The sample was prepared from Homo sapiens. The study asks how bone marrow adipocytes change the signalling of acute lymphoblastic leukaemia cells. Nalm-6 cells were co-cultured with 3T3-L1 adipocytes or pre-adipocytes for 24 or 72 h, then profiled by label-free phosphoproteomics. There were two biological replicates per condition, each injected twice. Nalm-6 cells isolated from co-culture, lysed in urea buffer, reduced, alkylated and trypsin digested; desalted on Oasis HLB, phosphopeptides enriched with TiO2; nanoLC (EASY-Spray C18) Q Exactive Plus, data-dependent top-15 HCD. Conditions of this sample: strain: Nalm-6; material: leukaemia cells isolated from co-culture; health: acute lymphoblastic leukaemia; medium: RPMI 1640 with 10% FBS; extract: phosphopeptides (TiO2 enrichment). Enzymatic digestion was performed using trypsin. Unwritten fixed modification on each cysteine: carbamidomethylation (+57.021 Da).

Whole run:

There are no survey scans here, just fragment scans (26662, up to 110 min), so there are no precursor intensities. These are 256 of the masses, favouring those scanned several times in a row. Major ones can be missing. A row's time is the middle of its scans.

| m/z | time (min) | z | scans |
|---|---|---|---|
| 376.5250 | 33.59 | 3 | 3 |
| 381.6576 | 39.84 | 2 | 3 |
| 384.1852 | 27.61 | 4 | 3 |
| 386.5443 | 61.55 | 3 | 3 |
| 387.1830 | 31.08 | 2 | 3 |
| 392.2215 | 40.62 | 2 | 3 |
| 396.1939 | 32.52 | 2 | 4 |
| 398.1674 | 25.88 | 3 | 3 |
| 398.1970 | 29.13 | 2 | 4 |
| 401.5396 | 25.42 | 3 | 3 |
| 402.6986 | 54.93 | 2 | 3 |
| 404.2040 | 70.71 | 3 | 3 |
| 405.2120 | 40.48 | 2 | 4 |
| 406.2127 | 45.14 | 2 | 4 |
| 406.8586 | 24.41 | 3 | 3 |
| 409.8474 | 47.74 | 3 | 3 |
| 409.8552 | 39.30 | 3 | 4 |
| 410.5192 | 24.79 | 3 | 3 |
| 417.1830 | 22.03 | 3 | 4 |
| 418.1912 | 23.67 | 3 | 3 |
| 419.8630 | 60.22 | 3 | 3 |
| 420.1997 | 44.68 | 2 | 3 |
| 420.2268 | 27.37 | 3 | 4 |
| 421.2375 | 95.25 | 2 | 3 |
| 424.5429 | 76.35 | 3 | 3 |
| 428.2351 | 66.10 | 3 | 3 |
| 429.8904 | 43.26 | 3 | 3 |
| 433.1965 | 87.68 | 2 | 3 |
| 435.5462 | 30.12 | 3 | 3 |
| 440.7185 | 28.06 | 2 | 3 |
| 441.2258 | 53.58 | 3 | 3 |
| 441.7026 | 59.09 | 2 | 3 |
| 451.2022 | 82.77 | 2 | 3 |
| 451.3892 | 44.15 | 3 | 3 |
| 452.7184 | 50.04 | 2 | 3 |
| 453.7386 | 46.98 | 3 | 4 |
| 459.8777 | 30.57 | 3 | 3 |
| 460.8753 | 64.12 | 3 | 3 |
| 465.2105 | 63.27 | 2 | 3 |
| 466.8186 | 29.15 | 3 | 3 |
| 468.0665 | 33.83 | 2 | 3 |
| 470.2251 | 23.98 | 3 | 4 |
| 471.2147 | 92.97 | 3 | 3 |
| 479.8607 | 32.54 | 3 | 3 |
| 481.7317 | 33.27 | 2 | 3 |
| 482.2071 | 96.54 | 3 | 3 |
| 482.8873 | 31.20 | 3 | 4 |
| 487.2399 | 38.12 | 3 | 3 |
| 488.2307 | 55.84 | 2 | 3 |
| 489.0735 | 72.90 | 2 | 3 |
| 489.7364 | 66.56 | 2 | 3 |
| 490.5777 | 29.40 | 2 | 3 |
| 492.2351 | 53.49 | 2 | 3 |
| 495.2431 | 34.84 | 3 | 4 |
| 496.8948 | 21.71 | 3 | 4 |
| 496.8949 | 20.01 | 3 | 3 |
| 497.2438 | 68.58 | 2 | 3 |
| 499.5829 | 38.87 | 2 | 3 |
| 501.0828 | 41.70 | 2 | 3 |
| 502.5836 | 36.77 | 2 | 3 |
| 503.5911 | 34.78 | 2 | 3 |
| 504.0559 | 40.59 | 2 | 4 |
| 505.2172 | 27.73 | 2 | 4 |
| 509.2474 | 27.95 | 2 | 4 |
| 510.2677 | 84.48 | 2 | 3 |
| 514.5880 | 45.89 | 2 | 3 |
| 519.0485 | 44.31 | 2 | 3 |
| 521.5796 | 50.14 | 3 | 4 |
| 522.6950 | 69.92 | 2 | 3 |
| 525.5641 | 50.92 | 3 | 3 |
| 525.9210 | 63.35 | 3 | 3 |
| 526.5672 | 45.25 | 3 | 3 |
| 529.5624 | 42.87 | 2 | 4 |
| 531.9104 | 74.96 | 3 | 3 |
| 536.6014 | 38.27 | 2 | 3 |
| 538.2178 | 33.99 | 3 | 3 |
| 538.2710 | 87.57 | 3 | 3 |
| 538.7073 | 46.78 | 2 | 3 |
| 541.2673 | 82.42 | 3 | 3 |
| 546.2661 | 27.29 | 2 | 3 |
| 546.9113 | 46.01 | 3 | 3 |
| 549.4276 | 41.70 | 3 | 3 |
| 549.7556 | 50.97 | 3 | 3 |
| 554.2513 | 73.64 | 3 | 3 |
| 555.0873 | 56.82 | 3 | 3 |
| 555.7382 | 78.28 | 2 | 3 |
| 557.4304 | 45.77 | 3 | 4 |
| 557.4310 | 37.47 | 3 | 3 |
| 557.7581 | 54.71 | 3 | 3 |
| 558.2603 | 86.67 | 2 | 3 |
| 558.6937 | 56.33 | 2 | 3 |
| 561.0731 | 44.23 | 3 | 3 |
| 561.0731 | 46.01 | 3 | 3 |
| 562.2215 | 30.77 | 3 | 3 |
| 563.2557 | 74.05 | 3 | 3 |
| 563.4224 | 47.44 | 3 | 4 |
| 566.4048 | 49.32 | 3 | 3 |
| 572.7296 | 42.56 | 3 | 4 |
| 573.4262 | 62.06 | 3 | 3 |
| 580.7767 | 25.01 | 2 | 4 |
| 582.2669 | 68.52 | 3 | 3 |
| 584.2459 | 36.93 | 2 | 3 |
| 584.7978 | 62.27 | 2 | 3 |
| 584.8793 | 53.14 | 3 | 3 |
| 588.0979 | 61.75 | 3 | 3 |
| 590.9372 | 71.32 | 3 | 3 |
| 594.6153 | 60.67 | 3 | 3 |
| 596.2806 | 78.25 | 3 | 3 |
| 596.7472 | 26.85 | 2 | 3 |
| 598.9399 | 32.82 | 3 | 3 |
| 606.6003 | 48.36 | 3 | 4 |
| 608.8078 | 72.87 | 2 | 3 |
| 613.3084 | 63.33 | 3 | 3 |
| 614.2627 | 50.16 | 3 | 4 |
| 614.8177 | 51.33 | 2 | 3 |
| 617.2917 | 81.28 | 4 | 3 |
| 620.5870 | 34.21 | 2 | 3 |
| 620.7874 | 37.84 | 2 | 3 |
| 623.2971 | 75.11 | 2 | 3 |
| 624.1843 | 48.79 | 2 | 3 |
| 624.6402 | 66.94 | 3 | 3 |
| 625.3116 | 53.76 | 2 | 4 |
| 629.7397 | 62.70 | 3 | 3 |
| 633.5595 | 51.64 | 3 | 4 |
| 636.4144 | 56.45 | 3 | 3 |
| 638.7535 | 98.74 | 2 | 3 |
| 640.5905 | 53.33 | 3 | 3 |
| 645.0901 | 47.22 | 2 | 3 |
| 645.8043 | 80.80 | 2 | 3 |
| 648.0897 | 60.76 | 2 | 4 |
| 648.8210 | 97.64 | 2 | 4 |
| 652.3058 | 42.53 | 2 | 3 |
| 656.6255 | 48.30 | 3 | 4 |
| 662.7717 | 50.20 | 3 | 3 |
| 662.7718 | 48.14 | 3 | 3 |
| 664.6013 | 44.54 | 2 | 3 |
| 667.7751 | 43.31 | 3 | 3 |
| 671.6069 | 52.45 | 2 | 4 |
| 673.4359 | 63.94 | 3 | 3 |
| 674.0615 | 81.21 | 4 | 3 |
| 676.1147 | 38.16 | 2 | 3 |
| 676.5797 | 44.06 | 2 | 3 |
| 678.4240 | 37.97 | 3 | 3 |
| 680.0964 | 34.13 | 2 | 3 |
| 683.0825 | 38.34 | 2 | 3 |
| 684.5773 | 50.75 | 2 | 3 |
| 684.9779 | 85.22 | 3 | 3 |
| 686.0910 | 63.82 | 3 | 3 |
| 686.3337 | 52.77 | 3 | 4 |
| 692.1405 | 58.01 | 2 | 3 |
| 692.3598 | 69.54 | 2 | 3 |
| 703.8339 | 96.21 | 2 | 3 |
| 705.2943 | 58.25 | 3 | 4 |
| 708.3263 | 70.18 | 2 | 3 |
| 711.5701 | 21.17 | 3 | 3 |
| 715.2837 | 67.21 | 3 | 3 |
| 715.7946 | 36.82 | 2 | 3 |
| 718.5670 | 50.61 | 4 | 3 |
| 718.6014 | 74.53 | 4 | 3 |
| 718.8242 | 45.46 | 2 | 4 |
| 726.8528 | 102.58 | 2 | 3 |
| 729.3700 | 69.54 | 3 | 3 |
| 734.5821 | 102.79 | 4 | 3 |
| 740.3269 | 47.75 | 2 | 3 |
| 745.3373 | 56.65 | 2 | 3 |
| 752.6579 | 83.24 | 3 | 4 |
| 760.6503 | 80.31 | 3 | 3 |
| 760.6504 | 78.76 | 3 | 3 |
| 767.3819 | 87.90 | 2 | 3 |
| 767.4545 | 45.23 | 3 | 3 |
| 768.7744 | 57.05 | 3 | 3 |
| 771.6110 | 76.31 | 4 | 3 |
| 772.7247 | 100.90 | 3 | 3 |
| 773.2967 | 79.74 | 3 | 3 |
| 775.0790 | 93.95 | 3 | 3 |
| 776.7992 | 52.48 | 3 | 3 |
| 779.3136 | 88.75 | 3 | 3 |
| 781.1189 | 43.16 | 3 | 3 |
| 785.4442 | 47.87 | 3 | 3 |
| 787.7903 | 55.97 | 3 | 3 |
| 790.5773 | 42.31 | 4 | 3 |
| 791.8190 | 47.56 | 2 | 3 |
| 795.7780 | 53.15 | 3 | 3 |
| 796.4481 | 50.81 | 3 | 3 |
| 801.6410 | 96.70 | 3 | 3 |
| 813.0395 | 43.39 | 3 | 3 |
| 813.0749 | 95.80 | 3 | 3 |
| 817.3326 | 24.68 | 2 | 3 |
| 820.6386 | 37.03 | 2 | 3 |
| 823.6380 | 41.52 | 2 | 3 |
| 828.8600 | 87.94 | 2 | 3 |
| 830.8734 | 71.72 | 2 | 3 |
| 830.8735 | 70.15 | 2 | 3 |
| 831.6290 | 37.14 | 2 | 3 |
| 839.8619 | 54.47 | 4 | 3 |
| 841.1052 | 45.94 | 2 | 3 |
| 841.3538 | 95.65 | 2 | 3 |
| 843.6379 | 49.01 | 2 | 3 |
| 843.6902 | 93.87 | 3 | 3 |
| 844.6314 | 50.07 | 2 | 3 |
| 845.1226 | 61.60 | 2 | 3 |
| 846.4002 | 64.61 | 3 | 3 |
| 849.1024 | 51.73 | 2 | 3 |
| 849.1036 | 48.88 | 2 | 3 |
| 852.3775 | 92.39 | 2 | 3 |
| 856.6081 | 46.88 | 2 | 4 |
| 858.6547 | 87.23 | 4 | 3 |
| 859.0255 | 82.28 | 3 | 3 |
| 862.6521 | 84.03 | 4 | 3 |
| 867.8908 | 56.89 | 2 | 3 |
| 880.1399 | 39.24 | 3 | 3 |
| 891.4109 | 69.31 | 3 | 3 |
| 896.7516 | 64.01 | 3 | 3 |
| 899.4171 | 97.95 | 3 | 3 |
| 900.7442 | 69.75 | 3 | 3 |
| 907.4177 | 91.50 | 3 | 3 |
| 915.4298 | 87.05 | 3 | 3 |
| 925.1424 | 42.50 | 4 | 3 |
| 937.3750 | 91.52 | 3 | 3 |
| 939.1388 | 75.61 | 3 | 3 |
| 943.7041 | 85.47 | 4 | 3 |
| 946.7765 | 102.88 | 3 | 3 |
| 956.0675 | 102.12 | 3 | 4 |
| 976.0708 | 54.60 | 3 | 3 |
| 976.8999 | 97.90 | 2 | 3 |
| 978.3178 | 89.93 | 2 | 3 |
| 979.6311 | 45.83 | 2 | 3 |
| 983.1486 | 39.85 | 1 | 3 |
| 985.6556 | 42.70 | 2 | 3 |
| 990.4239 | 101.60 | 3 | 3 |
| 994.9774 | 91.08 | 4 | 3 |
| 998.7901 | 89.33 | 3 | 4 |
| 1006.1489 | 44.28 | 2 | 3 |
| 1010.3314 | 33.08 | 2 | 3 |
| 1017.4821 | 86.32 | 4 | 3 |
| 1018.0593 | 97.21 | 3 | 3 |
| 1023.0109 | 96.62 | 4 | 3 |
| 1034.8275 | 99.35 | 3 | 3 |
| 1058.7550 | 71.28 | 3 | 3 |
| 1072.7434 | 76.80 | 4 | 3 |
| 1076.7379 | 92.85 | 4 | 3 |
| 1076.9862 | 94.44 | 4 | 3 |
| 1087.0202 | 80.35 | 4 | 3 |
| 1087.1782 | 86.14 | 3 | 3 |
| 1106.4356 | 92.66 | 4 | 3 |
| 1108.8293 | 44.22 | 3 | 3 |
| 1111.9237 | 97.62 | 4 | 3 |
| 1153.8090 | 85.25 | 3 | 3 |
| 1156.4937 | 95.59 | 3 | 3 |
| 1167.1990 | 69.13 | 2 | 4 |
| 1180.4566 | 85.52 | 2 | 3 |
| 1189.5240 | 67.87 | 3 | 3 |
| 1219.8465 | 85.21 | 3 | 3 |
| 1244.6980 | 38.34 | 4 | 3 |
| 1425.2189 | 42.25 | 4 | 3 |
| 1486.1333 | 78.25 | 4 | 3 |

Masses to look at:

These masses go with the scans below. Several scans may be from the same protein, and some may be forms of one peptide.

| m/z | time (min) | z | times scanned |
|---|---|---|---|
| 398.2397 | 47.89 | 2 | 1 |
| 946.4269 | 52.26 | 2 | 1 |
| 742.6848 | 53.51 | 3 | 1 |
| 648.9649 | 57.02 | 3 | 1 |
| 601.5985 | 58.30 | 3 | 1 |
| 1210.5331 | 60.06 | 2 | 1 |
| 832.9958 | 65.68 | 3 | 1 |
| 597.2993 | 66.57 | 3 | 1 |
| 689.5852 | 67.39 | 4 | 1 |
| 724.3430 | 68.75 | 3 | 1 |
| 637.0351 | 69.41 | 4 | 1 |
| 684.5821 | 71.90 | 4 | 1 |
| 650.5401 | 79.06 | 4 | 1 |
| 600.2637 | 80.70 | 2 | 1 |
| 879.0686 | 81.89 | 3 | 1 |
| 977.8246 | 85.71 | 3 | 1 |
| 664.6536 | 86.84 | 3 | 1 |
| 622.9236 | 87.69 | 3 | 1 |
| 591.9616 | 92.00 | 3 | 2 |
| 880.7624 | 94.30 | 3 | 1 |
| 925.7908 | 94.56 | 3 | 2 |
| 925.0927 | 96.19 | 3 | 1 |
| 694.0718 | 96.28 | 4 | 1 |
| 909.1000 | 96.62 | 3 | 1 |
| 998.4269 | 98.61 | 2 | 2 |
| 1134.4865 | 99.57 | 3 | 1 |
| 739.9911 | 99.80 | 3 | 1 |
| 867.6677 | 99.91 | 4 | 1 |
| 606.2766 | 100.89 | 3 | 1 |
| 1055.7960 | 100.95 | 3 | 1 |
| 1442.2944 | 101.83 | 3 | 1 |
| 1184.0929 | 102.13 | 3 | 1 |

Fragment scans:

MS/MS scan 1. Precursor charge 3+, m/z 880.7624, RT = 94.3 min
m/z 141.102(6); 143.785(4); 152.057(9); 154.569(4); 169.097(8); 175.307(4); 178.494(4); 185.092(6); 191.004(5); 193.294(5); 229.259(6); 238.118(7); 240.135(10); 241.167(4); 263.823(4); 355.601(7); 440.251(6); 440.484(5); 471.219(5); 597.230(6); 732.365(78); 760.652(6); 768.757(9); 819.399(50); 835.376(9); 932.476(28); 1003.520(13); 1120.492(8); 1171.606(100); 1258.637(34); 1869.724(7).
Labelled peaks:
141.102: int(PA-CO)
169.097: int(PA)
185.092: int(SP)
240.135: int(PAA)
440.251: int(PAALS)
471.219: int(DLNQ)
597.230: b5
732.365: y7
819.399: y8
932.476: y9
1003.520: y10
1120.492: b10-H2O
1171.606: y12
1258.637: y13
Candidates: {"KS[Phospho]SVDLNQVSMLSPAALSPASSSQR": "weak, 45%", "KSS[Phospho]VDLNQVSMLSPAALSPASSSQR": "very weak, 35%", "KSSVDLNQVS[Phospho]MLSPAALSPASSSQR": "very weak, 10%"}
The fragments leave the site open.

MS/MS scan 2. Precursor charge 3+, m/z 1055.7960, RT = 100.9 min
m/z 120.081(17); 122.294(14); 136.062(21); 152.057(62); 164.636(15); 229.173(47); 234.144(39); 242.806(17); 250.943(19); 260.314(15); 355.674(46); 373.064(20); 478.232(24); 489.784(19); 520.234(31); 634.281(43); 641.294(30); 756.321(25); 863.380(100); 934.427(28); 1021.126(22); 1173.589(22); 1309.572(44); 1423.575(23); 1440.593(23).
Labelled peaks:
120.081: imm. F
234.144: y2
520.234: y5
634.281: y6
863.380: y9
934.427: y10
1309.572: y14
1423.575: y15-NH3
1440.593: y15
Candidates: {"GSDELFSTCVTNGPFIMSSNSASAANGNDSK": "weak, 60%"}

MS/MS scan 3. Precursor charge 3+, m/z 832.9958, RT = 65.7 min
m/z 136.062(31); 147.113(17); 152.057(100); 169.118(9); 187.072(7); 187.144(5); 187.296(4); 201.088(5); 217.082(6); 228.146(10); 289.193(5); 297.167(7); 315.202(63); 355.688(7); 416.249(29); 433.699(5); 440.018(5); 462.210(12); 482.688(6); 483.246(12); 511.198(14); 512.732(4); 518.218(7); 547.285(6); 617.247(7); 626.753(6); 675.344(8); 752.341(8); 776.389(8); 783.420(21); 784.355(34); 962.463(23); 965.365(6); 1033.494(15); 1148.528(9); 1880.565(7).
Labelled peaks:
147.113: y1
187.072: int(GE)
201.088: int(AE)
217.082: int(TD)
228.146: b2
297.167: b3-H3PO4
315.202: y3
416.249: y4
482.688: b8-H3PO4²⁺
483.246: b4-H3PO4
511.198: b9-H3PO4²⁺
547.285: y5
675.344: y6
776.389: y7
962.463: y9
1033.494: y10
1148.528: y11
Candidates: {"RAS[Phospho]WAS[Phospho]ENGETDAEGTQMTPAK": "very strong, 98%"}

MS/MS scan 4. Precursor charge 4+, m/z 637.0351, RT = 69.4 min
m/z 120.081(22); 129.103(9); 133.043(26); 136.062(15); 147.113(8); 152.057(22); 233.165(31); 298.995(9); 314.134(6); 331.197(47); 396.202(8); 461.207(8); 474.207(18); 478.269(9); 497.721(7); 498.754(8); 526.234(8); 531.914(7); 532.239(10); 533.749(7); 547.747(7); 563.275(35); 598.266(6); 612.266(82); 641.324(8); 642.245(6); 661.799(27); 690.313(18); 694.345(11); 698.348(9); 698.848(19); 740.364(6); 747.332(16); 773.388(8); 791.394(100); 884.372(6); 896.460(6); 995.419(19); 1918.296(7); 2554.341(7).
Labelled peaks:
120.081: imm. F
129.103: y1-H2O
133.043: imm. C(cam)
147.113: y1
314.134: int(PSE)
331.197: y3
396.202: y7²⁺
461.207: int(PSEF)
474.207: b9²⁺
478.269: y4
498.754: b10-H3PO4²⁺
532.239: b15³⁺
547.747: b10²⁺
563.275: b11-H3PO4²⁺
612.266: b11²⁺
641.324: b13-H3PO4²⁺
661.799: b12²⁺
690.313: b13²⁺
694.345: y6
698.348: b14-H3PO4²⁺
747.332: b14²⁺
773.388: y7-H2O
791.394: y7
Candidates: {"RGS[Phospho]AVATSHFEVGNTCPSEFPSK": "weak, 40%", "RGSAVATS[Phospho]HFEVGNTCPSEFPSK": "very weak, 30%", "RGSAVAT[Phospho]SHFEVGNTCPSEFPSK": "very weak, 25%"}
The fragments leave the site open.

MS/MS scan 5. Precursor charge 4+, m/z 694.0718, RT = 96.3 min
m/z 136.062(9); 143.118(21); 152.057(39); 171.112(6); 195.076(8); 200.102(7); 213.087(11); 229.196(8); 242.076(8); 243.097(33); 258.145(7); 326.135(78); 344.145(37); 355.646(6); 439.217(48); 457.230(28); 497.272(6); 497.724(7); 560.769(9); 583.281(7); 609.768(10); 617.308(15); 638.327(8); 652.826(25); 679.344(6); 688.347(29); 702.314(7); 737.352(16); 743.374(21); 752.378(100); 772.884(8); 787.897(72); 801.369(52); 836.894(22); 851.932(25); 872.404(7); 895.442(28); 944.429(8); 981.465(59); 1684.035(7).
Labelled peaks:
143.118: int(GL-CO)
171.112: int(GL)
200.102: int(GAA)
243.097: b2
258.145: int(LSG)
326.135: b3-H2O
344.145: b3
439.217: b4-H2O
457.230: b4
560.769: y11-H3PO4²⁺
583.281: b6-H2O
609.768: y11²⁺
617.308: y12-H3PO4²⁺
652.826: y13-H3PO4²⁺
688.347: y14-H3PO4²⁺
737.352: y14²⁺
752.378: y16-H3PO4²⁺
787.897: y17-H3PO4²⁺
801.369: y16²⁺
836.894: y17²⁺
851.932: y19-H3PO4²⁺
872.404: y18²⁺
895.442: y20-H3PO4²⁺
944.429: y20²⁺
981.465: y22-H3PO4²⁺
Candidates: {"[Acetyl]-AETLSGLGDSGAAGAAALS[Phospho]SASSETGTRR": "weak, 40%", "[Acetyl]-AETLSGLGDSGAAGAAALSS[Phospho]ASSETGTRR": "very weak, 20%", "[Acetyl]-AETLSGLGDSGAAGAAALSSAS[Phospho]SETGTRR": "very weak, 10%", "[Acetyl]-AETLSGLGDSGAAGAAALSSASS[Phospho]ETGTRR": "very weak, 10%"}
The fragments leave the site open.

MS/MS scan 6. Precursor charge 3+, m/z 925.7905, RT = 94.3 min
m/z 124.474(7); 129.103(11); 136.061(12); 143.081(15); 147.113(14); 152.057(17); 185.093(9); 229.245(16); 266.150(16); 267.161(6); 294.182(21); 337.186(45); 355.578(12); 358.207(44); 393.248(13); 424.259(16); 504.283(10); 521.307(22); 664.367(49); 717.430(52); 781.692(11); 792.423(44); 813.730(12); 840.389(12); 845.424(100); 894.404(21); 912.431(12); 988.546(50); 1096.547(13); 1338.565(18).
Labelled peaks:
129.103: y1-H2O
143.081: b2
147.113: y1
185.093: int(PS)
266.150: int(PPA)
294.182: int(PPV)
337.186: int(PPAA)
358.207: y4
393.248: int(PPVV)
521.307: int(PPVVQ)
664.367: b7
792.423: b8
845.424: y19-H3PO4²⁺
894.404: y19²⁺
912.431: y10-H3PO4
988.546: b10
1338.565: y14
Candidates: {"AAEPPVVQPVPPAALSGPSGEEGLS[Phospho]PGGK": "strong, 90%"}

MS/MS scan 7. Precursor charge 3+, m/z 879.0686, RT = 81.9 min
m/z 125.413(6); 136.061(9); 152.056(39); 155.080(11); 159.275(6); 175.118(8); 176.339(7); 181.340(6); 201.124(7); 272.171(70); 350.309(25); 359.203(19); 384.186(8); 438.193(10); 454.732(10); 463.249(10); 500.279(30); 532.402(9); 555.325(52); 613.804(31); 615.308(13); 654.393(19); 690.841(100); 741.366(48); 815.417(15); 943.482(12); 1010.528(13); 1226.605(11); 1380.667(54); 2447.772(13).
Labelled peaks:
155.080: int(PG)
175.118: y1
201.124: int(SI)
272.171: y2
384.186: b4-H3PO4
463.249: y8-H2O²⁺
500.279: y4
613.804: y11²⁺
615.308: y5
690.841: y13²⁺
741.366: y14²⁺
815.417: y7
943.482: y8
1226.605: y11
1380.667: y13
Candidates: {"S[Phospho]NSIDGSNVTVTPGPGEQTVDVEPR": "very weak, 30%", "SNSIDGS[Phospho]NVTVTPGPGEQTVDVEPR": "very weak, 25%", "SNS[Phospho]IDGSNVTVTPGPGEQTVDVEPR": "very weak, 25%", "SNSIDGSNVT[Phospho]VTPGPGEQTVDVEPR": "very weak, 5%"}
The fragments leave the site open.

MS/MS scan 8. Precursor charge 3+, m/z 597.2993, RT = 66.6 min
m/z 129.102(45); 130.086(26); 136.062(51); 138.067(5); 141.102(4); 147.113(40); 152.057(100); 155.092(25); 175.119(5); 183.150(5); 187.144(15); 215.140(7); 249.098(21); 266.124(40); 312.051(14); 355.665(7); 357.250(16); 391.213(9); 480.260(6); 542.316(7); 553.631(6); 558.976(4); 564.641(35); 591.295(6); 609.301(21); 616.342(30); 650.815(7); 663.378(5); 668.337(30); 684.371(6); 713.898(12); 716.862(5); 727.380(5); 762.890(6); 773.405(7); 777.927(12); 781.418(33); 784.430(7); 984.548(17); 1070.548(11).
Labelled peaks:
129.102: y1-H2O
130.086: y1-NH3
147.113: y1
187.144: int(TL-CO)
215.140: int(TL)
249.098: b2-NH3
266.124: b2
357.250: y3
480.260: b4
542.316: y10-H3PO4²⁺
564.641: prec-H3PO4³⁺
591.295: y10²⁺
609.301: b5
663.378: y12-H3PO4²⁺
668.337: b12-H3PO4²⁺
713.898: y13-H3PO4²⁺
716.862: b13-H3PO4²⁺
762.890: y13²⁺
773.405: b14-H3PO4²⁺
777.927: y14-H3PO4²⁺
784.430: y7-H3PO4
984.548: y9-H3PO4
Candidates: {"HQTLEVSLSRDS[Phospho]PLK": "moderate, 75%", "HQTLEVSLS[Phospho]RDSPLK": "very weak, 20%"}
The fragments leave the site open.

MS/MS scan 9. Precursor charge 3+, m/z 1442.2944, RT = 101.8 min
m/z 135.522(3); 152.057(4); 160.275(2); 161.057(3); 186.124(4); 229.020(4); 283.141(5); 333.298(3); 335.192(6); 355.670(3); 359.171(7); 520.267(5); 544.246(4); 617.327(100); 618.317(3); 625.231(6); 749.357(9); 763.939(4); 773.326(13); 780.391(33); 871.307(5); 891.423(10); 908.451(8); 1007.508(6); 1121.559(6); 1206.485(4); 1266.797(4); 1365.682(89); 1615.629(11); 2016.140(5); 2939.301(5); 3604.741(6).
Labelled peaks:
283.141: int(PGQ)
335.192: y3
359.171: int(PFN)
520.267: y5
617.327: y6
625.231: b5
773.326: b7-H3PO4
780.391: y7
871.307: b7
891.423: y8-NH3
908.451: y8
1007.508: y9
1121.559: y10
1365.682: y12
1615.629: b13
Candidates: {"VRS[Phospho]SDMDQQEDMISGVENSNVSENDIPFNVQYPGQTSK": "weak, 55%", "VRSS[Phospho]DMDQQEDMISGVENSNVSENDIPFNVQYPGQTSK": "very weak, 35%"}
The fragments leave the site open.

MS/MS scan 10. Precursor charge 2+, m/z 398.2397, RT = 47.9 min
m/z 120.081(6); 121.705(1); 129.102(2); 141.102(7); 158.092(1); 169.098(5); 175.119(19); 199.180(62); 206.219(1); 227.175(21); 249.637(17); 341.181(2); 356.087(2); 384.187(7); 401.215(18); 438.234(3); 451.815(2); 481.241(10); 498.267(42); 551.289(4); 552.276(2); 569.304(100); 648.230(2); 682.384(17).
Labelled peaks:
141.102: int(AP-CO)
158.092: y1-NH3
169.098: int(AP)
175.119: y1
199.180: a2
227.175: b2
249.637: y4²⁺
384.187: y3-NH3
401.215: y3
481.241: y4-NH3
498.267: y4
551.289: y5-H2O
552.276: y5-NH3
569.304: y5
682.384: y6
Candidates: {"IIAPPER": "strong, 95%"}

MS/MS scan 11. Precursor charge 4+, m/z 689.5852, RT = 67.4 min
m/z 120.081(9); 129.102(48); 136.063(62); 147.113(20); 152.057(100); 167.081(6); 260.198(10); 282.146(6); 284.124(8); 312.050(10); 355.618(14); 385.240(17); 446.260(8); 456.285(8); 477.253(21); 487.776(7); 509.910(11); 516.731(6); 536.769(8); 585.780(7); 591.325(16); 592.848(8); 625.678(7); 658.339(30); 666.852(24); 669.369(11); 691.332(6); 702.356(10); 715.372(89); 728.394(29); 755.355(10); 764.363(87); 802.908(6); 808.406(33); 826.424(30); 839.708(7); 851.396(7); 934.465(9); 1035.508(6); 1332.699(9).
Labelled peaks:
129.102: y1-H2O
147.113: y1
260.198: y2
282.146: int(SPP)
284.124: int(PAD)
456.285: b4
509.910: y13³⁺
516.731: y8²⁺
666.852: y12-H3PO4²⁺
715.372: y13-H3PO4²⁺
728.394: y6
755.355: y13-H2O²⁺
764.363: y13²⁺
802.908: b16-H2O²⁺
826.424: b8
851.396: y15²⁺
934.465: y8-H3PO4
1035.508: y9-H3PO4
1332.699: y12-H3PO4
Candidates: {"VKVEPADSVESSPPSITHS[Phospho]PQNELK": "strong, 85%"}

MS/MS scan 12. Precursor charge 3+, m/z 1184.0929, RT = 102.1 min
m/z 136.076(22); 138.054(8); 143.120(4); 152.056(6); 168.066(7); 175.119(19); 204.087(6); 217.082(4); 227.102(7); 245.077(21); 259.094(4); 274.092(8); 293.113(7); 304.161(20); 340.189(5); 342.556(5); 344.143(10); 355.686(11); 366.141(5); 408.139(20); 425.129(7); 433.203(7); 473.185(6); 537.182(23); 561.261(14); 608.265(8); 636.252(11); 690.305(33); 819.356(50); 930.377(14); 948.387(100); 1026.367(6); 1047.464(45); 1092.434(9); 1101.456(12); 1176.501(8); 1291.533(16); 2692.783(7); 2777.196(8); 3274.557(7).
Labelled peaks:
136.076: imm. Y
175.119: y1
217.082: int(ED-CO)
227.102: int(EP)
245.077: int(ED)
259.094: int(EE)
293.113: b2
304.161: y2
340.189: int(PEL)
344.143: int(DEV)
408.139: b3
433.203: y3
473.185: int(EDEV)
537.182: b4
561.261: y4
636.252: b5
690.305: y5
819.356: y6
930.377: y7-H2O
948.387: y7
1047.464: y8
1101.456: y18-H3PO4²⁺
1176.501: y9
1291.533: y10
Candidates: {"YEDEVFGDS[Phospho]EPELDEES[Phospho]EDEVEEEQEER": "very strong, 99%"}

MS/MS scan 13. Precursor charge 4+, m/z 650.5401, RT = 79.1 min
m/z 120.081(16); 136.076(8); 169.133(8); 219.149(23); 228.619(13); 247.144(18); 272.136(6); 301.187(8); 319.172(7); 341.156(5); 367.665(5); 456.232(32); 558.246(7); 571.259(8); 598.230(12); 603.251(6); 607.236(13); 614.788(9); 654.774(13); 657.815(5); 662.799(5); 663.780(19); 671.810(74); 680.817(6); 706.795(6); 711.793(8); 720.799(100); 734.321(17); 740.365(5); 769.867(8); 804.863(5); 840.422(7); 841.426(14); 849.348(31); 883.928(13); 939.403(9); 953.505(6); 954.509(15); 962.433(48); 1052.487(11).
Labelled peaks:
120.081: imm. F
136.076: imm. Y
228.619: y4²⁺
272.136: b2
319.172: y3
341.156: b3-H3PO4
367.665: y6²⁺
456.232: y4
558.246: b10-H3PO4²⁺
571.259: y5
598.230: b10-H2O²⁺
603.251: b5-H3PO4
607.236: b10²⁺
614.788: b11-H3PO4²⁺
654.774: b11-H2O²⁺
663.780: b11²⁺
671.810: b12-H3PO4²⁺
711.793: b12-H2O²⁺
720.799: b12²⁺
734.321: y6
769.867: b14-H3PO4²⁺
849.348: y7
883.928: b16-H3PO4²⁺
962.433: y8
Candidates: {"RDS[Phospho]FDDRGPSLNPVLDYDHGSR isolated at M+1": "strong, 90%"}

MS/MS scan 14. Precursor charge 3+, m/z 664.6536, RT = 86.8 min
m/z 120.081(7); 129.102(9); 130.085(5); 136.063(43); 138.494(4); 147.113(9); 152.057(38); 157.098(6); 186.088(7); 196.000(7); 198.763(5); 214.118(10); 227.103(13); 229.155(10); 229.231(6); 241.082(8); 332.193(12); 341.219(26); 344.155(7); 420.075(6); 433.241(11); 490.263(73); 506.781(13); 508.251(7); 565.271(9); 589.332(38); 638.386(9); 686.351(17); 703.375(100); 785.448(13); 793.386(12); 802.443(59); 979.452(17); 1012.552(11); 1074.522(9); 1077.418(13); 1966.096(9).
Labelled peaks:
129.102: y1-H2O
130.085: y1-NH3
147.113: y1
157.098: int(VG)
186.088: b3
214.118: int(VN)
332.193: y3
344.155: int(GTGQ)
433.241: y4
490.263: y5
508.251: b7-H3PO4
565.271: b8-H3PO4
589.332: y6
686.351: y7-NH3
703.375: y7
793.386: b10-H3PO4
802.443: y8
979.452: b12-H3PO4
1077.418: b12
Candidates: {"GAGGS[Phospho]PVGVEEGLVNVGTGQK": "very strong, 99%"}

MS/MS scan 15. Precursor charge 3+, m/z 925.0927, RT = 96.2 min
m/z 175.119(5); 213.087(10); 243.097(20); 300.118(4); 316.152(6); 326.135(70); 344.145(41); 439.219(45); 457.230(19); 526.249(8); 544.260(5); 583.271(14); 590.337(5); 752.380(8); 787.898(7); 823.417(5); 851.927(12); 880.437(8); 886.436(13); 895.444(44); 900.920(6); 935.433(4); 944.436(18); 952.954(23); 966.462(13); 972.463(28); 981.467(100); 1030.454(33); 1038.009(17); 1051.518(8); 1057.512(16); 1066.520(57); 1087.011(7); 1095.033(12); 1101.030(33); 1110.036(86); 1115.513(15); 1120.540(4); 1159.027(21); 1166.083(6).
Labelled peaks:
175.119: y1
243.097: b2
316.152: a3
326.135: b3-H2O
344.145: b3
439.219: b4-H2O
457.230: b4
526.249: b5-H2O
544.260: b5
583.271: b6-H2O
590.337: y5
752.380: y16-H3PO4²⁺
787.898: y17-H3PO4²⁺
823.417: y18-H3PO4²⁺
851.927: y19-H3PO4²⁺
895.444: y20-H3PO4²⁺
900.920: y19²⁺
935.433: y20-H2O²⁺
944.436: y20²⁺
952.954: y21-H3PO4²⁺
981.467: y22-H3PO4²⁺
1030.454: b11
1038.009: y23-H3PO4²⁺
1051.518: y10
1066.520: y24-H3PO4²⁺
1087.011: y23²⁺
1110.036: y25-H3PO4²⁺
1115.513: y24²⁺
1120.540: y11-H3PO4
1159.027: y25²⁺
Candidates: {"[Acetyl]-AETLSGLGDSGAAGAAALS[Phospho]SASSETGTRR": "weak, 45%", "[Acetyl]-AETLSGLGDSGAAGAAALSSAS[Phospho]SETGTRR": "very weak, 15%", "[Acetyl]-AETLSGLGDSGAAGAAALSSASS[Phospho]ETGTRR": "very weak, 15%", "[Acetyl]-AETLSGLGDSGAAGAAALSS[Phospho]ASSETGTRR": "very weak, 15%"}
The fragments leave the site open.

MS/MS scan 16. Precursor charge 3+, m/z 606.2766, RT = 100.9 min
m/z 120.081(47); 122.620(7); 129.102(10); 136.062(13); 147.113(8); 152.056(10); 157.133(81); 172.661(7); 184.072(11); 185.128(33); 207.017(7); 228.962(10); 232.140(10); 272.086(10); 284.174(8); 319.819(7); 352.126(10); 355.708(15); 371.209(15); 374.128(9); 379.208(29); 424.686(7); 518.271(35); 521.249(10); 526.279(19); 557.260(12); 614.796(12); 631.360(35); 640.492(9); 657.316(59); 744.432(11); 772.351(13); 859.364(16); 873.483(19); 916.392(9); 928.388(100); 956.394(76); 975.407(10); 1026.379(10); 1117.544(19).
Labelled peaks:
120.081: imm. F
129.102: y1-H2O
147.113: y1
284.174: y2
371.209: y3
518.271: y4
614.796: y10-NH3²⁺
631.360: y5
744.432: y6
873.483: y7
975.407: b9-H3PO4
1117.544: y9
Candidates: {"S[Phospho]TGVFQDEELLFSHK": "moderate, 75%", "ST[Phospho]GVFQDEELLFSHK": "very weak, 25%"}
The fragments leave the site open.

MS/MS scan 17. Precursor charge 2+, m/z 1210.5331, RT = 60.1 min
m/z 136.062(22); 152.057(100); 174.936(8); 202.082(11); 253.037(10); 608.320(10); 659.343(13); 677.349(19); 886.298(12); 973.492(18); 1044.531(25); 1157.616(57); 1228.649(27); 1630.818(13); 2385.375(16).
Labelled peaks:
202.082: y2-H3PO4
659.343: b7-H2O
677.349: b7
973.492: b11
1044.531: b12
1157.616: b13
1228.649: b14
Candidates: {"KSVSTSSPAGAAIASTSGASNNSSS[Phospho]N": "very weak, 25%", "KSVSTSSPAGAAIASTSGAS[Phospho]NNSSSN": "very weak, 5%", "KSVSTSSPAGAAIASTS[Phospho]GASNNSSSN": "very weak, 5%", "KSVSTSSPAGAAIASTSGASNNS[Phospho]SSN": "very weak, 5%"}
The fragments leave the site open.

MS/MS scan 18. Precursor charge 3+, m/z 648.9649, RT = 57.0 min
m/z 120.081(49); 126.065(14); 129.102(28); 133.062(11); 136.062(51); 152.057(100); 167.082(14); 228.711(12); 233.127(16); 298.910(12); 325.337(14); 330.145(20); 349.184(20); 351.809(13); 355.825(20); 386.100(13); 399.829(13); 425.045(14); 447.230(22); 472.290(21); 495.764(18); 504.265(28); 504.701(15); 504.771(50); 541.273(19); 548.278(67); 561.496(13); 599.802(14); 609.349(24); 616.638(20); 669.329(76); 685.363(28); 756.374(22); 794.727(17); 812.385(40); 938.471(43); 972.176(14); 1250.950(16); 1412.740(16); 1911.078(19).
Labelled peaks:
447.230: y4
541.273: b5
548.278: y5
599.802: b11-H3PO4²⁺
669.329: b6
756.374: b7
812.385: y7
938.471: b9-H3PO4
Candidates: {"SRPEAQSLS[Phospho]PYTTSANR": "strong, 95%"}

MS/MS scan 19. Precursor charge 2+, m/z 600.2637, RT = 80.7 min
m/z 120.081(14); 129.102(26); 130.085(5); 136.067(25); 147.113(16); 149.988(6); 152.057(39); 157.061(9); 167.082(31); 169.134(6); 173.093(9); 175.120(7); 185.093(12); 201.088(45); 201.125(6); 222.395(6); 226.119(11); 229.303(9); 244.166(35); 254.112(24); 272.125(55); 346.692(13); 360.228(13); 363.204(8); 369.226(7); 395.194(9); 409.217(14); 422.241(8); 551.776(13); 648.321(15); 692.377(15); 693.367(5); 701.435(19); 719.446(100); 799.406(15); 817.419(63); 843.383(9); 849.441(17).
Labelled peaks:
129.102: y1-H2O
130.085: y1-NH3
147.113: y1
157.061: b2-H3PO4
244.166: y2
254.112: b3-H3PO4
648.321: y5
Candidates: {"SS[Phospho]PSIICMPK": "moderate, 65%", "S[Phospho]SPSIICMPK": "very weak, 20%"}
The fragments leave the site open.

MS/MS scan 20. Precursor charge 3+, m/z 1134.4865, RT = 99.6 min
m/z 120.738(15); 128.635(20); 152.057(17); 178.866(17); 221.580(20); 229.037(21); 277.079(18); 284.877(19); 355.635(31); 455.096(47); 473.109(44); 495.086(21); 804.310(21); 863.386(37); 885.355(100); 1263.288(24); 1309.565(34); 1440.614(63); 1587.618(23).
Labelled peaks:
863.386: y9
885.355: b7
1309.565: y14
1440.614: y15
1587.618: b14-NH3
Candidates: {"RGS[Phospho]DELFSTCVTNGPFIMSSNSASAANGNDSK": "weak, 40%", "RGSDELFS[Phospho]TCVTNGPFIMSSNSASAANGNDSK": "very weak, 10%", "RGSDELFSTCVT[Phospho]NGPFIMSSNSASAANGNDSK": "very weak, 5%"}
The fragments leave the site open.

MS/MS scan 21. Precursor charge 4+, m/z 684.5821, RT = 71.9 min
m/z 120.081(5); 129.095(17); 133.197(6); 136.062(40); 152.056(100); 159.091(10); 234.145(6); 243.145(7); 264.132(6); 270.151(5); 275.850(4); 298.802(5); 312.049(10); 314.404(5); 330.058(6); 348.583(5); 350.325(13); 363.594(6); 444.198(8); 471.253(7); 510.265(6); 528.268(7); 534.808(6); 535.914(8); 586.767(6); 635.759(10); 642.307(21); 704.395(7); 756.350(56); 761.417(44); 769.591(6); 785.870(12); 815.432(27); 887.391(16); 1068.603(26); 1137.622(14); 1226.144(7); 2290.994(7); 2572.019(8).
Labelled peaks:
159.091: imm. W
234.145: y2
243.145: int(NK)
444.198: b8²⁺
471.253: b4
510.265: b5-H2O
528.268: b5
534.808: y11²⁺
642.307: b6
704.395: y7
756.350: b7
761.417: y8
815.432: y16-H2O²⁺
887.391: b8
1068.603: y11
1137.622: y12-H3PO4
Candidates: {"RGAWGNNMNSGLNKS[Phospho]PPLGGAQTISK": "moderate, 80%", "RGAWGNNMNS[Phospho]GLNKSPPLGGAQTISK": "very weak, 10%"}
The fragments leave the site open.

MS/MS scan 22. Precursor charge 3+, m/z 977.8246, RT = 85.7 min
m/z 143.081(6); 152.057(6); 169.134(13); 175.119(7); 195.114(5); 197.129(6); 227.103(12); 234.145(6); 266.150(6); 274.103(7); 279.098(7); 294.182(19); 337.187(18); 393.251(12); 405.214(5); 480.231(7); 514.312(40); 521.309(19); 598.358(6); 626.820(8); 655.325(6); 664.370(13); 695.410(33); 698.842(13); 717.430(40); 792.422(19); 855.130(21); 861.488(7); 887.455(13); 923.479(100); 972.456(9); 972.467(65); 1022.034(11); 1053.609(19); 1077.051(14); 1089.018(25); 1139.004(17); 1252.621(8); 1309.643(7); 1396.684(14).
Relative to scan 6, this peptide measures about 156.10 Da heavier. Shared peaks include scan 6's b2, b7 and b8. Moved by the same mass, divided by the ion's charge: that scan's y4 to 514.312 (y5 here), y19²⁺ to 972.467 (y20²⁺ here).
Labelled peaks:
143.081: b2
169.134: int(PV-CO)
175.119: y1
195.114: int(PP)
197.129: int(PV)
227.103: int(EP)
266.150: int(PPA)
274.103: int(SGE)
294.182: int(PPV)
337.187: int(PPAA)
393.251: int(PPVV)
514.312: y5
521.309: int(PPVVQ)
626.820: y13-H3PO4²⁺
655.325: y14-H3PO4²⁺
664.370: b7
698.842: y15-H3PO4²⁺
792.422: b8
887.455: y27³⁺
923.479: y20-H3PO4²⁺
972.467: y20²⁺
1252.621: y13-H3PO4
1309.643: y14-H3PO4
1396.684: y15-H3PO4
Candidates: {"AAEPPVVQPVPPAALSGPSGEEGLS[Phospho]PGGKR": "moderate, 80%", "AAEPPVVQPVPPAALSGPS[Phospho]GEEGLSPGGKR": "very weak, 5%"}
The fragments leave the site open.

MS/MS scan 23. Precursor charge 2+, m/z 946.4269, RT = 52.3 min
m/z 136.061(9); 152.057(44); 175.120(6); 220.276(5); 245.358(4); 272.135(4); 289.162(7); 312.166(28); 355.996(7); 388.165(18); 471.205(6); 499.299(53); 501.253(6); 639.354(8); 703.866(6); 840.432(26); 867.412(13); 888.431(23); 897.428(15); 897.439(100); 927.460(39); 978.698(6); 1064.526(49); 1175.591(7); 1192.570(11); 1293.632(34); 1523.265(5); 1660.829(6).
Labelled peaks:
175.120: y1
272.135: y2-NH3
289.162: y2
388.165: b5
499.299: y4
501.253: b6
639.354: y6-H3PO4
703.866: y13-H3PO4²⁺
840.432: y8-H3PO4
867.412: b9
897.439: prec-H3PO4²⁺
927.460: y9-H3PO4
1064.526: y10-H3PO4
1192.570: y11-H3PO4
1293.632: y12-H3PO4
Candidates: {"AGAGMITQHSSNAS[Phospho]PINR": "strong, 95%"}

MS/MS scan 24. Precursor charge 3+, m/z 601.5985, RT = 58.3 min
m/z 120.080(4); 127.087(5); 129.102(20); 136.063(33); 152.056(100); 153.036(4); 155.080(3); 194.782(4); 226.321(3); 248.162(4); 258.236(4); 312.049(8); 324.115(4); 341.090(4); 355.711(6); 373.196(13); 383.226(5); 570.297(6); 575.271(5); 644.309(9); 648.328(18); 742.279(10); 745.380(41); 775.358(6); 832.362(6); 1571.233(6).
Labelled peaks:
129.102: y1-H2O
248.162: y2
373.196: y7²⁺
644.309: b6-H3PO4
648.328: y6
742.279: b6
745.380: y7
832.362: b8-H3PO4
Candidates: {"KSMS[Phospho]LDMGQPSQANTK": "weak, 50%", "KS[Phospho]MSLDMGQPSQANTK": "weak, 40%"}
The fragments leave the site open.

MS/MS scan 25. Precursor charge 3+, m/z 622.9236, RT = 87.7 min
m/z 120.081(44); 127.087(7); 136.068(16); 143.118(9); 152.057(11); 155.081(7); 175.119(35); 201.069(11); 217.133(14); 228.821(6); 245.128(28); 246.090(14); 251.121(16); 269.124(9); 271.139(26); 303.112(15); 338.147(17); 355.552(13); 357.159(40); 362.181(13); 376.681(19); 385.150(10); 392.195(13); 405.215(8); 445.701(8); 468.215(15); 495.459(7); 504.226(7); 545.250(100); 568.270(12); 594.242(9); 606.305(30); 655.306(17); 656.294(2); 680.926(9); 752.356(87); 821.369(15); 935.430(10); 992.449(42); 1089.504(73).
Labelled peaks:
120.081: imm. F
127.087: int(PG-CO)
155.081: int(PG)
175.119: y1
217.133: int(FP-CO)
245.128: int(FP)
246.090: b2
269.124: int(PGN)
271.139: int(NGV)
303.112: b3
376.681: y6²⁺
385.150: b4-NH3
405.215: y3
468.215: y8-H3PO4²⁺
545.250: y10-H3PO4²⁺
568.270: y4
594.242: y10²⁺
655.306: y5
752.356: y6
821.369: y7-H3PO4
935.430: y8-H3PO4
992.449: y9-H3PO4
1089.504: y10-H3PO4
Candidates: {"MNGVMFPGNS[Phospho]PSYTER": "very strong, 99%"}

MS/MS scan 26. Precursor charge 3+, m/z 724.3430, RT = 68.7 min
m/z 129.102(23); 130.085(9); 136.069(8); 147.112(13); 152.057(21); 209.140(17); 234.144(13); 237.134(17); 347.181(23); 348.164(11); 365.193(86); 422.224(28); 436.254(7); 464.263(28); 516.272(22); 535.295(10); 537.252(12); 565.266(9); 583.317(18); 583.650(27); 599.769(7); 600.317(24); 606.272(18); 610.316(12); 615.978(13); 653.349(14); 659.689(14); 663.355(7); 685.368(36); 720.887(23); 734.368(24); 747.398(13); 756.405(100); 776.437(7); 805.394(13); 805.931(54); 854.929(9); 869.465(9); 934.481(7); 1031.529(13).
Labelled peaks:
129.102: y1-H2O
130.085: y1-NH3
147.112: y1
209.140: int(HV-CO)
234.144: y2
237.134: int(HV)
347.181: b3-H2O
348.164: b3-NH3
365.193: b3
422.224: y4
464.263: b4
516.272: y10-H3PO4²⁺
535.295: b5
537.252: y5
565.266: y10²⁺
599.769: y11-H3PO4²⁺
606.272: y6-H3PO4
663.355: b7
734.368: y7-H3PO4
776.437: b8
805.394: y16-H3PO4²⁺
854.929: y17-H3PO4²⁺
934.481: y9-H3PO4
1031.529: y10-H3PO4
Candidates: {"LNHVAAGLVS[Phospho]PSLKS[Phospho]DTSSK": "strong, 95%"}

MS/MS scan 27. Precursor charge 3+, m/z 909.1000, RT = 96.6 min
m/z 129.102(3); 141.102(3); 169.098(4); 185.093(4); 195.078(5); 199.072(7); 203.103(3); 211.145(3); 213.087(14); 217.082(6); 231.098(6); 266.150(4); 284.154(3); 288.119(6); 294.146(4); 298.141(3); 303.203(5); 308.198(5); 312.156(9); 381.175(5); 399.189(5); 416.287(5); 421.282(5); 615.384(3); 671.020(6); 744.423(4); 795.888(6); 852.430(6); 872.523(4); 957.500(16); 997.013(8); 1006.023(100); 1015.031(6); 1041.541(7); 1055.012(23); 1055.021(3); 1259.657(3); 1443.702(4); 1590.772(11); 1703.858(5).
Labelled peaks:
129.102: y1-H2O
141.102: int(AP-CO)
169.098: int(AP)
199.072: int(SE-H2O)
203.103: a2
211.145: int(PL)
213.087: b2-H2O
217.082: int(SE)
231.098: b2
266.150: int(APP)
288.119: int(SEA)
298.141: int(EAP)
303.203: y3
308.198: y6²⁺
312.156: b3-H2O
399.189: b4-H2O
416.287: y4
421.282: int(PPLL)
615.384: y6
744.423: y7
795.888: y14-H3PO4²⁺
852.430: y15-H3PO4²⁺
872.523: y8
957.500: y17-H3PO4²⁺
1006.023: y18-H3PO4²⁺
1041.541: y19-H3PO4²⁺
1055.012: y18²⁺
1259.657: y11
1443.702: y13-H3PO4
1590.772: y14-H3PO4
1703.858: y15-H3PO4
Candidates: {"ETVSEAPPLLFS[Phospho]DEEEKEAQLGVK": "very strong, 99%"}

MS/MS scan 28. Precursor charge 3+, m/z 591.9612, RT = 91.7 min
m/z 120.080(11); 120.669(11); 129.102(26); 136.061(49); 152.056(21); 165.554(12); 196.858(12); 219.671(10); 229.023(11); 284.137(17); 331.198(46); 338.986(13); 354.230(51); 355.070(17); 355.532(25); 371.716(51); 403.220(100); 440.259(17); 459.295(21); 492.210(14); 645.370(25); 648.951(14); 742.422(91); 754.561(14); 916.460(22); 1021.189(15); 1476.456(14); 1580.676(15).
Labelled peaks:
129.102: y1-H2O
331.198: y3
371.716: y6²⁺
440.259: b4-H3PO4
459.295: y4
645.370: y5
742.422: y6
Candidates: {"RTS[Phospho]IISLT[Phospho]PWKPSK": "very weak, 30%", "RTS[Phospho]IIS[Phospho]LTPWKPSK": "very weak, 25%", "RT[Phospho]SIISLT[Phospho]PWKPSK": "very weak, 15%", "RT[Phospho]SIIS[Phospho]LTPWKPSK": "very weak, 15%"}
The fragments leave the site open.

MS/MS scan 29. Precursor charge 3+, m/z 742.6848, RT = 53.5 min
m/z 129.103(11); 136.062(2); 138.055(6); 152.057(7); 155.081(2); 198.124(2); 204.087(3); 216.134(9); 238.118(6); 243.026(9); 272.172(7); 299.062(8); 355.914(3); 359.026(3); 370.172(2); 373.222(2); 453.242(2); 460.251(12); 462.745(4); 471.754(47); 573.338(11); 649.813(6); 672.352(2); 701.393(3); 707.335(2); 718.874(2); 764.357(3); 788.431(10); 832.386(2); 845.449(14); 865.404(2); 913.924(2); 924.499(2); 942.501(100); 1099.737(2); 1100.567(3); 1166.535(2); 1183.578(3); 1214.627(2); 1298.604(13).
Labelled peaks:
155.081: int(PG)
198.124: b2-H2O
216.134: b2
272.172: y2
370.172: int(NGTP)
373.222: y3
453.242: b5-H3PO4
460.251: y4
462.745: y9-H2O²⁺
471.754: y9²⁺
573.338: y5
701.393: y6
788.431: y7
845.449: y8
924.499: y9-H2O
942.501: y9
1100.567: y11
1214.627: y12
Candidates: {"SKS[Phospho]PASTSSVNGTPGSQLSTPR": "weak, 55%", "SKSPAS[Phospho]TSSVNGTPGSQLSTPR": "very weak, 10%", "SKSPASTSS[Phospho]VNGTPGSQLSTPR": "very weak, 10%", "SKSPASTS[Phospho]SVNGTPGSQLSTPR": "very weak, 10%"}
The fragments leave the site open.

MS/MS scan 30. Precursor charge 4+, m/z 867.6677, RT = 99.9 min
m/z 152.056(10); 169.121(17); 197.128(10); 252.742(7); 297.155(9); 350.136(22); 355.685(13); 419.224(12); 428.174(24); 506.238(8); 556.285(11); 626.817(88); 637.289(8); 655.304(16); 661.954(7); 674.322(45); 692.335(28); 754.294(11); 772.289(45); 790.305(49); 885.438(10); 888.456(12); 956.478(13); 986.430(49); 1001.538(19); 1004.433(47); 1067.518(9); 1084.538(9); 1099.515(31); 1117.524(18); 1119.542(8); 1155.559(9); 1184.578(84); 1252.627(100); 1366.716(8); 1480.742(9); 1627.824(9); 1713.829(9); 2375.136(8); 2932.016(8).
Labelled peaks:
197.128: int(VP)
297.155: int(PAQ)
350.136: int(SFD)
419.224: y4
428.174: int(PGSGE)
506.238: b5-H3PO4
556.285: y5
626.817: y12²⁺
692.335: b7-H3PO4
772.289: b7-H2O
790.305: b7
885.438: y8
888.456: b9-H3PO4
956.478: y9
986.430: b9
1001.538: b10-H3PO4
1067.518: y10-NH3
1084.538: y10
1099.515: b10
1155.559: y11
1252.627: y12
1480.742: y14
1627.824: y15
Candidates: {"S[Phospho]HGLESVPVLPGSGEAGVSFDLPAQADTLHSANK": "strong, 85%"}

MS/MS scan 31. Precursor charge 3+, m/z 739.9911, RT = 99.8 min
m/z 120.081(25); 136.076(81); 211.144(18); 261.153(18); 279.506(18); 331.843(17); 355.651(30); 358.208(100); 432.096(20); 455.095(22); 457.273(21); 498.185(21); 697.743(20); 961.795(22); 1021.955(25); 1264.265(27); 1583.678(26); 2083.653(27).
Labelled peaks:
120.081: imm. F
136.076: imm. Y
211.144: int(LP)
261.153: y2
358.208: y3
457.273: y4
498.185: b4-NH3
Candidates: {"QQEELPIYS[Phospho]SDFEDVPNK": "very weak, 25%", "QQEELPIYSS[Phospho]DFEDVPNK": "very weak, 20%", "QQEELPIY[Phospho]SSDFEDVPNK": "very weak, 15%"}
The fragments leave the site open.

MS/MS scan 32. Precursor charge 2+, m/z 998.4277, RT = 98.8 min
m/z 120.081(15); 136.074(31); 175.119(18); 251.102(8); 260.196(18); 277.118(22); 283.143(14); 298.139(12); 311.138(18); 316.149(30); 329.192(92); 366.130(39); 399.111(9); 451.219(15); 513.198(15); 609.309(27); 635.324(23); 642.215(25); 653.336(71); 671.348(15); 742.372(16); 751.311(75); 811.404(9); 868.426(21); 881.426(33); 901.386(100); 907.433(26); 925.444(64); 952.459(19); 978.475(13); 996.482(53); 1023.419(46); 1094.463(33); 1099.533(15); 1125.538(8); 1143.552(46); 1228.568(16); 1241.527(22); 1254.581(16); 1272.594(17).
Labelled peaks:
120.081: imm. F
136.074: imm. Y
175.119: y1
277.118: int(FE)
283.143: int(YF-CO)
298.139: b3-H2O
311.138: int(YF)
316.149: b3
329.192: y3
366.130: int(SDY)
513.198: int(SDYF)
653.336: y7-H3PO4
751.311: y7
811.404: y9-H3PO4
868.426: y10-H3PO4
925.444: y11-H3PO4
996.482: y12-H3PO4
1023.419: y11
1094.463: y12
1143.552: y13-H3PO4
1241.527: y13
1272.594: y14-H3PO4
Candidates: {"ISDYFEFAGGSAPGTS[Phospho]PGR": "strong, 90%", "ISDYFEFAGGSAPGT[Phospho]SPGR": "very weak, 5%"}
The fragments leave the site open.

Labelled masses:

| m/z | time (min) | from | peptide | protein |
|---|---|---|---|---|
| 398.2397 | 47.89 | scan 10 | IIAPPER | ACTB (or a close relative) |
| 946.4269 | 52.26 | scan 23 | AGAGMITQHSSNAS[Phospho]PINR | SLTM |
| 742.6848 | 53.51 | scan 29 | SKS[Phospho]PASTSSVNGTPGSQLSTPR (site uncertain) | DCLK1 |
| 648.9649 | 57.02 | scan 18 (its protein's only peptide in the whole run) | SRPEAQSLS[Phospho]PYTTSANR | MTA2 (rests on one peptide) |
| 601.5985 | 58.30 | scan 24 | KSMS[Phospho]LDMGQPSQANTK (site uncertain) | NF1 |
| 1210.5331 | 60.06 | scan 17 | KSVSTSSPAGAAIASTSGASNNSSS[Phospho]N (only a guess) | TLK2, if the peptide is right |
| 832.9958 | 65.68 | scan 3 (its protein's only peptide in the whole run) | RAS[Phospho]WAS[Phospho]ENGETDAEGTQMTPAK | GTF3C1 (rests on one peptide) |
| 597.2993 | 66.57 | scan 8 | HQTLEVSLSRDS[Phospho]PLK (site uncertain) | NFATC2IP |
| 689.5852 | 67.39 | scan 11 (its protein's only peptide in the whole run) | VKVEPADSVESSPPSITHS[Phospho]PQNELK | ZNF800 (rests on one peptide) |
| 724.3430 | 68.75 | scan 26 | LNHVAAGLVS[Phospho]PSLKS[Phospho]DTSSK | SRSF11 |
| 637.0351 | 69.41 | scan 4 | RGS[Phospho]AVATSHFEVGNTCPSEFPSK (site uncertain) | PHF3 |
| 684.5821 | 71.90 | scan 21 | RGAWGNNMNSGLNKS[Phospho]PPLGGAQTISK (site uncertain) | FLI1 |
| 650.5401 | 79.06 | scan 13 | RDS[Phospho]FDDRGPSLNPVLDYDHGSR isolated at M+1 | MATR3 |
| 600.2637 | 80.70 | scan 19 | SS[Phospho]PSIICMPK (site uncertain) | CNOT2 |
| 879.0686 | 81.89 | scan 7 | S[Phospho]NSIDGSNVTVTPGPGEQTVDVEPR (site uncertain) | TRERF1 |
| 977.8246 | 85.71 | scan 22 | AAEPPVVQPVPPAALSGPSGEEGLS[Phospho]PGGKR (site uncertain) | KDM6B |
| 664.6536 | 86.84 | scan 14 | GAGGS[Phospho]PVGVEEGLVNVGTGQK | RAI1 |
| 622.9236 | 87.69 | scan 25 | MNGVMFPGNS[Phospho]PSYTER | PPP4R2 |
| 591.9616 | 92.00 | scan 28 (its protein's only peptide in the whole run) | RTS[Phospho]IISLT[Phospho]PWKPSK (site uncertain) | EVI2B (rests on one peptide) |
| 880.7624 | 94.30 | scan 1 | KS[Phospho]SVDLNQVSMLSPAALSPASSSQR (site uncertain) | SUPT20H |
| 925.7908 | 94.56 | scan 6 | AAEPPVVQPVPPAALSGPSGEEGLS[Phospho]PGGK | KDM6B |
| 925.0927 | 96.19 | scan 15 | [Acetyl]-AETLSGLGDSGAAGAAALS[Phospho]SASSETGTRR (site uncertain) | SAFB |
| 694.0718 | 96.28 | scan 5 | [Acetyl]-AETLSGLGDSGAAGAAALS[Phospho]SASSETGTRR (only a guess) | SAFB, if the peptide is right |
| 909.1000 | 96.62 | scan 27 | ETVSEAPPLLFS[Phospho]DEEEKEAQLGVK | WASHC2A (or a close relative) |
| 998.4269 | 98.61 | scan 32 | ISDYFEFAGGSAPGTS[Phospho]PGR (site uncertain) | TLK2 |
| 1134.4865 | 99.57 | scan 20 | RGS[Phospho]DELFSTCVTNGPFIMSSNSASAANGNDSK (only a guess) | PTBP1, if the peptide is right |
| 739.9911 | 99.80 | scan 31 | QQEELPIYS[Phospho]SDFEDVPNK (only a guess) | SETD2, if the peptide is right |
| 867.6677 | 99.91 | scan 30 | S[Phospho]HGLESVPVLPGSGEAGVSFDLPAQADTLHSANK | WASHC2A (or a close relative) |
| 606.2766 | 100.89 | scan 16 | S[Phospho]TGVFQDEELLFSHK (site uncertain) | WASHC2A (or a close relative) |
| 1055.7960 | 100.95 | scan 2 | GSDELFSTCVTNGPFIMSSNSASAANGNDSK (uncertain) | PTBP1, if the peptide is right |
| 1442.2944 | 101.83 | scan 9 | VRS[Phospho]SDMDQQEDMISGVENSNVSENDIPFNVQYPGQTSK (site uncertain) | NIPBL |
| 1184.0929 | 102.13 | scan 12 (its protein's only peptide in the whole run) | YEDEVFGDS[Phospho]EPELDEES[Phospho]EDEVEEEQEER | G3BP2 (rests on one peptide) |

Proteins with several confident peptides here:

- Scans 6 and 22: 2 peptides of Lysine-specific demethylase 6B (KDM6B, O15054). These scans cover residues 200-229 of its 1643 residues.
- Scans 16, 27 and 30: 3 peptides of WASH complex subunit 2A (WASHC2A, Q641Q2). These scans cover residues 717-740, 836-850 and 996-1029 of its 1341 residues. Each could also come from a close relative.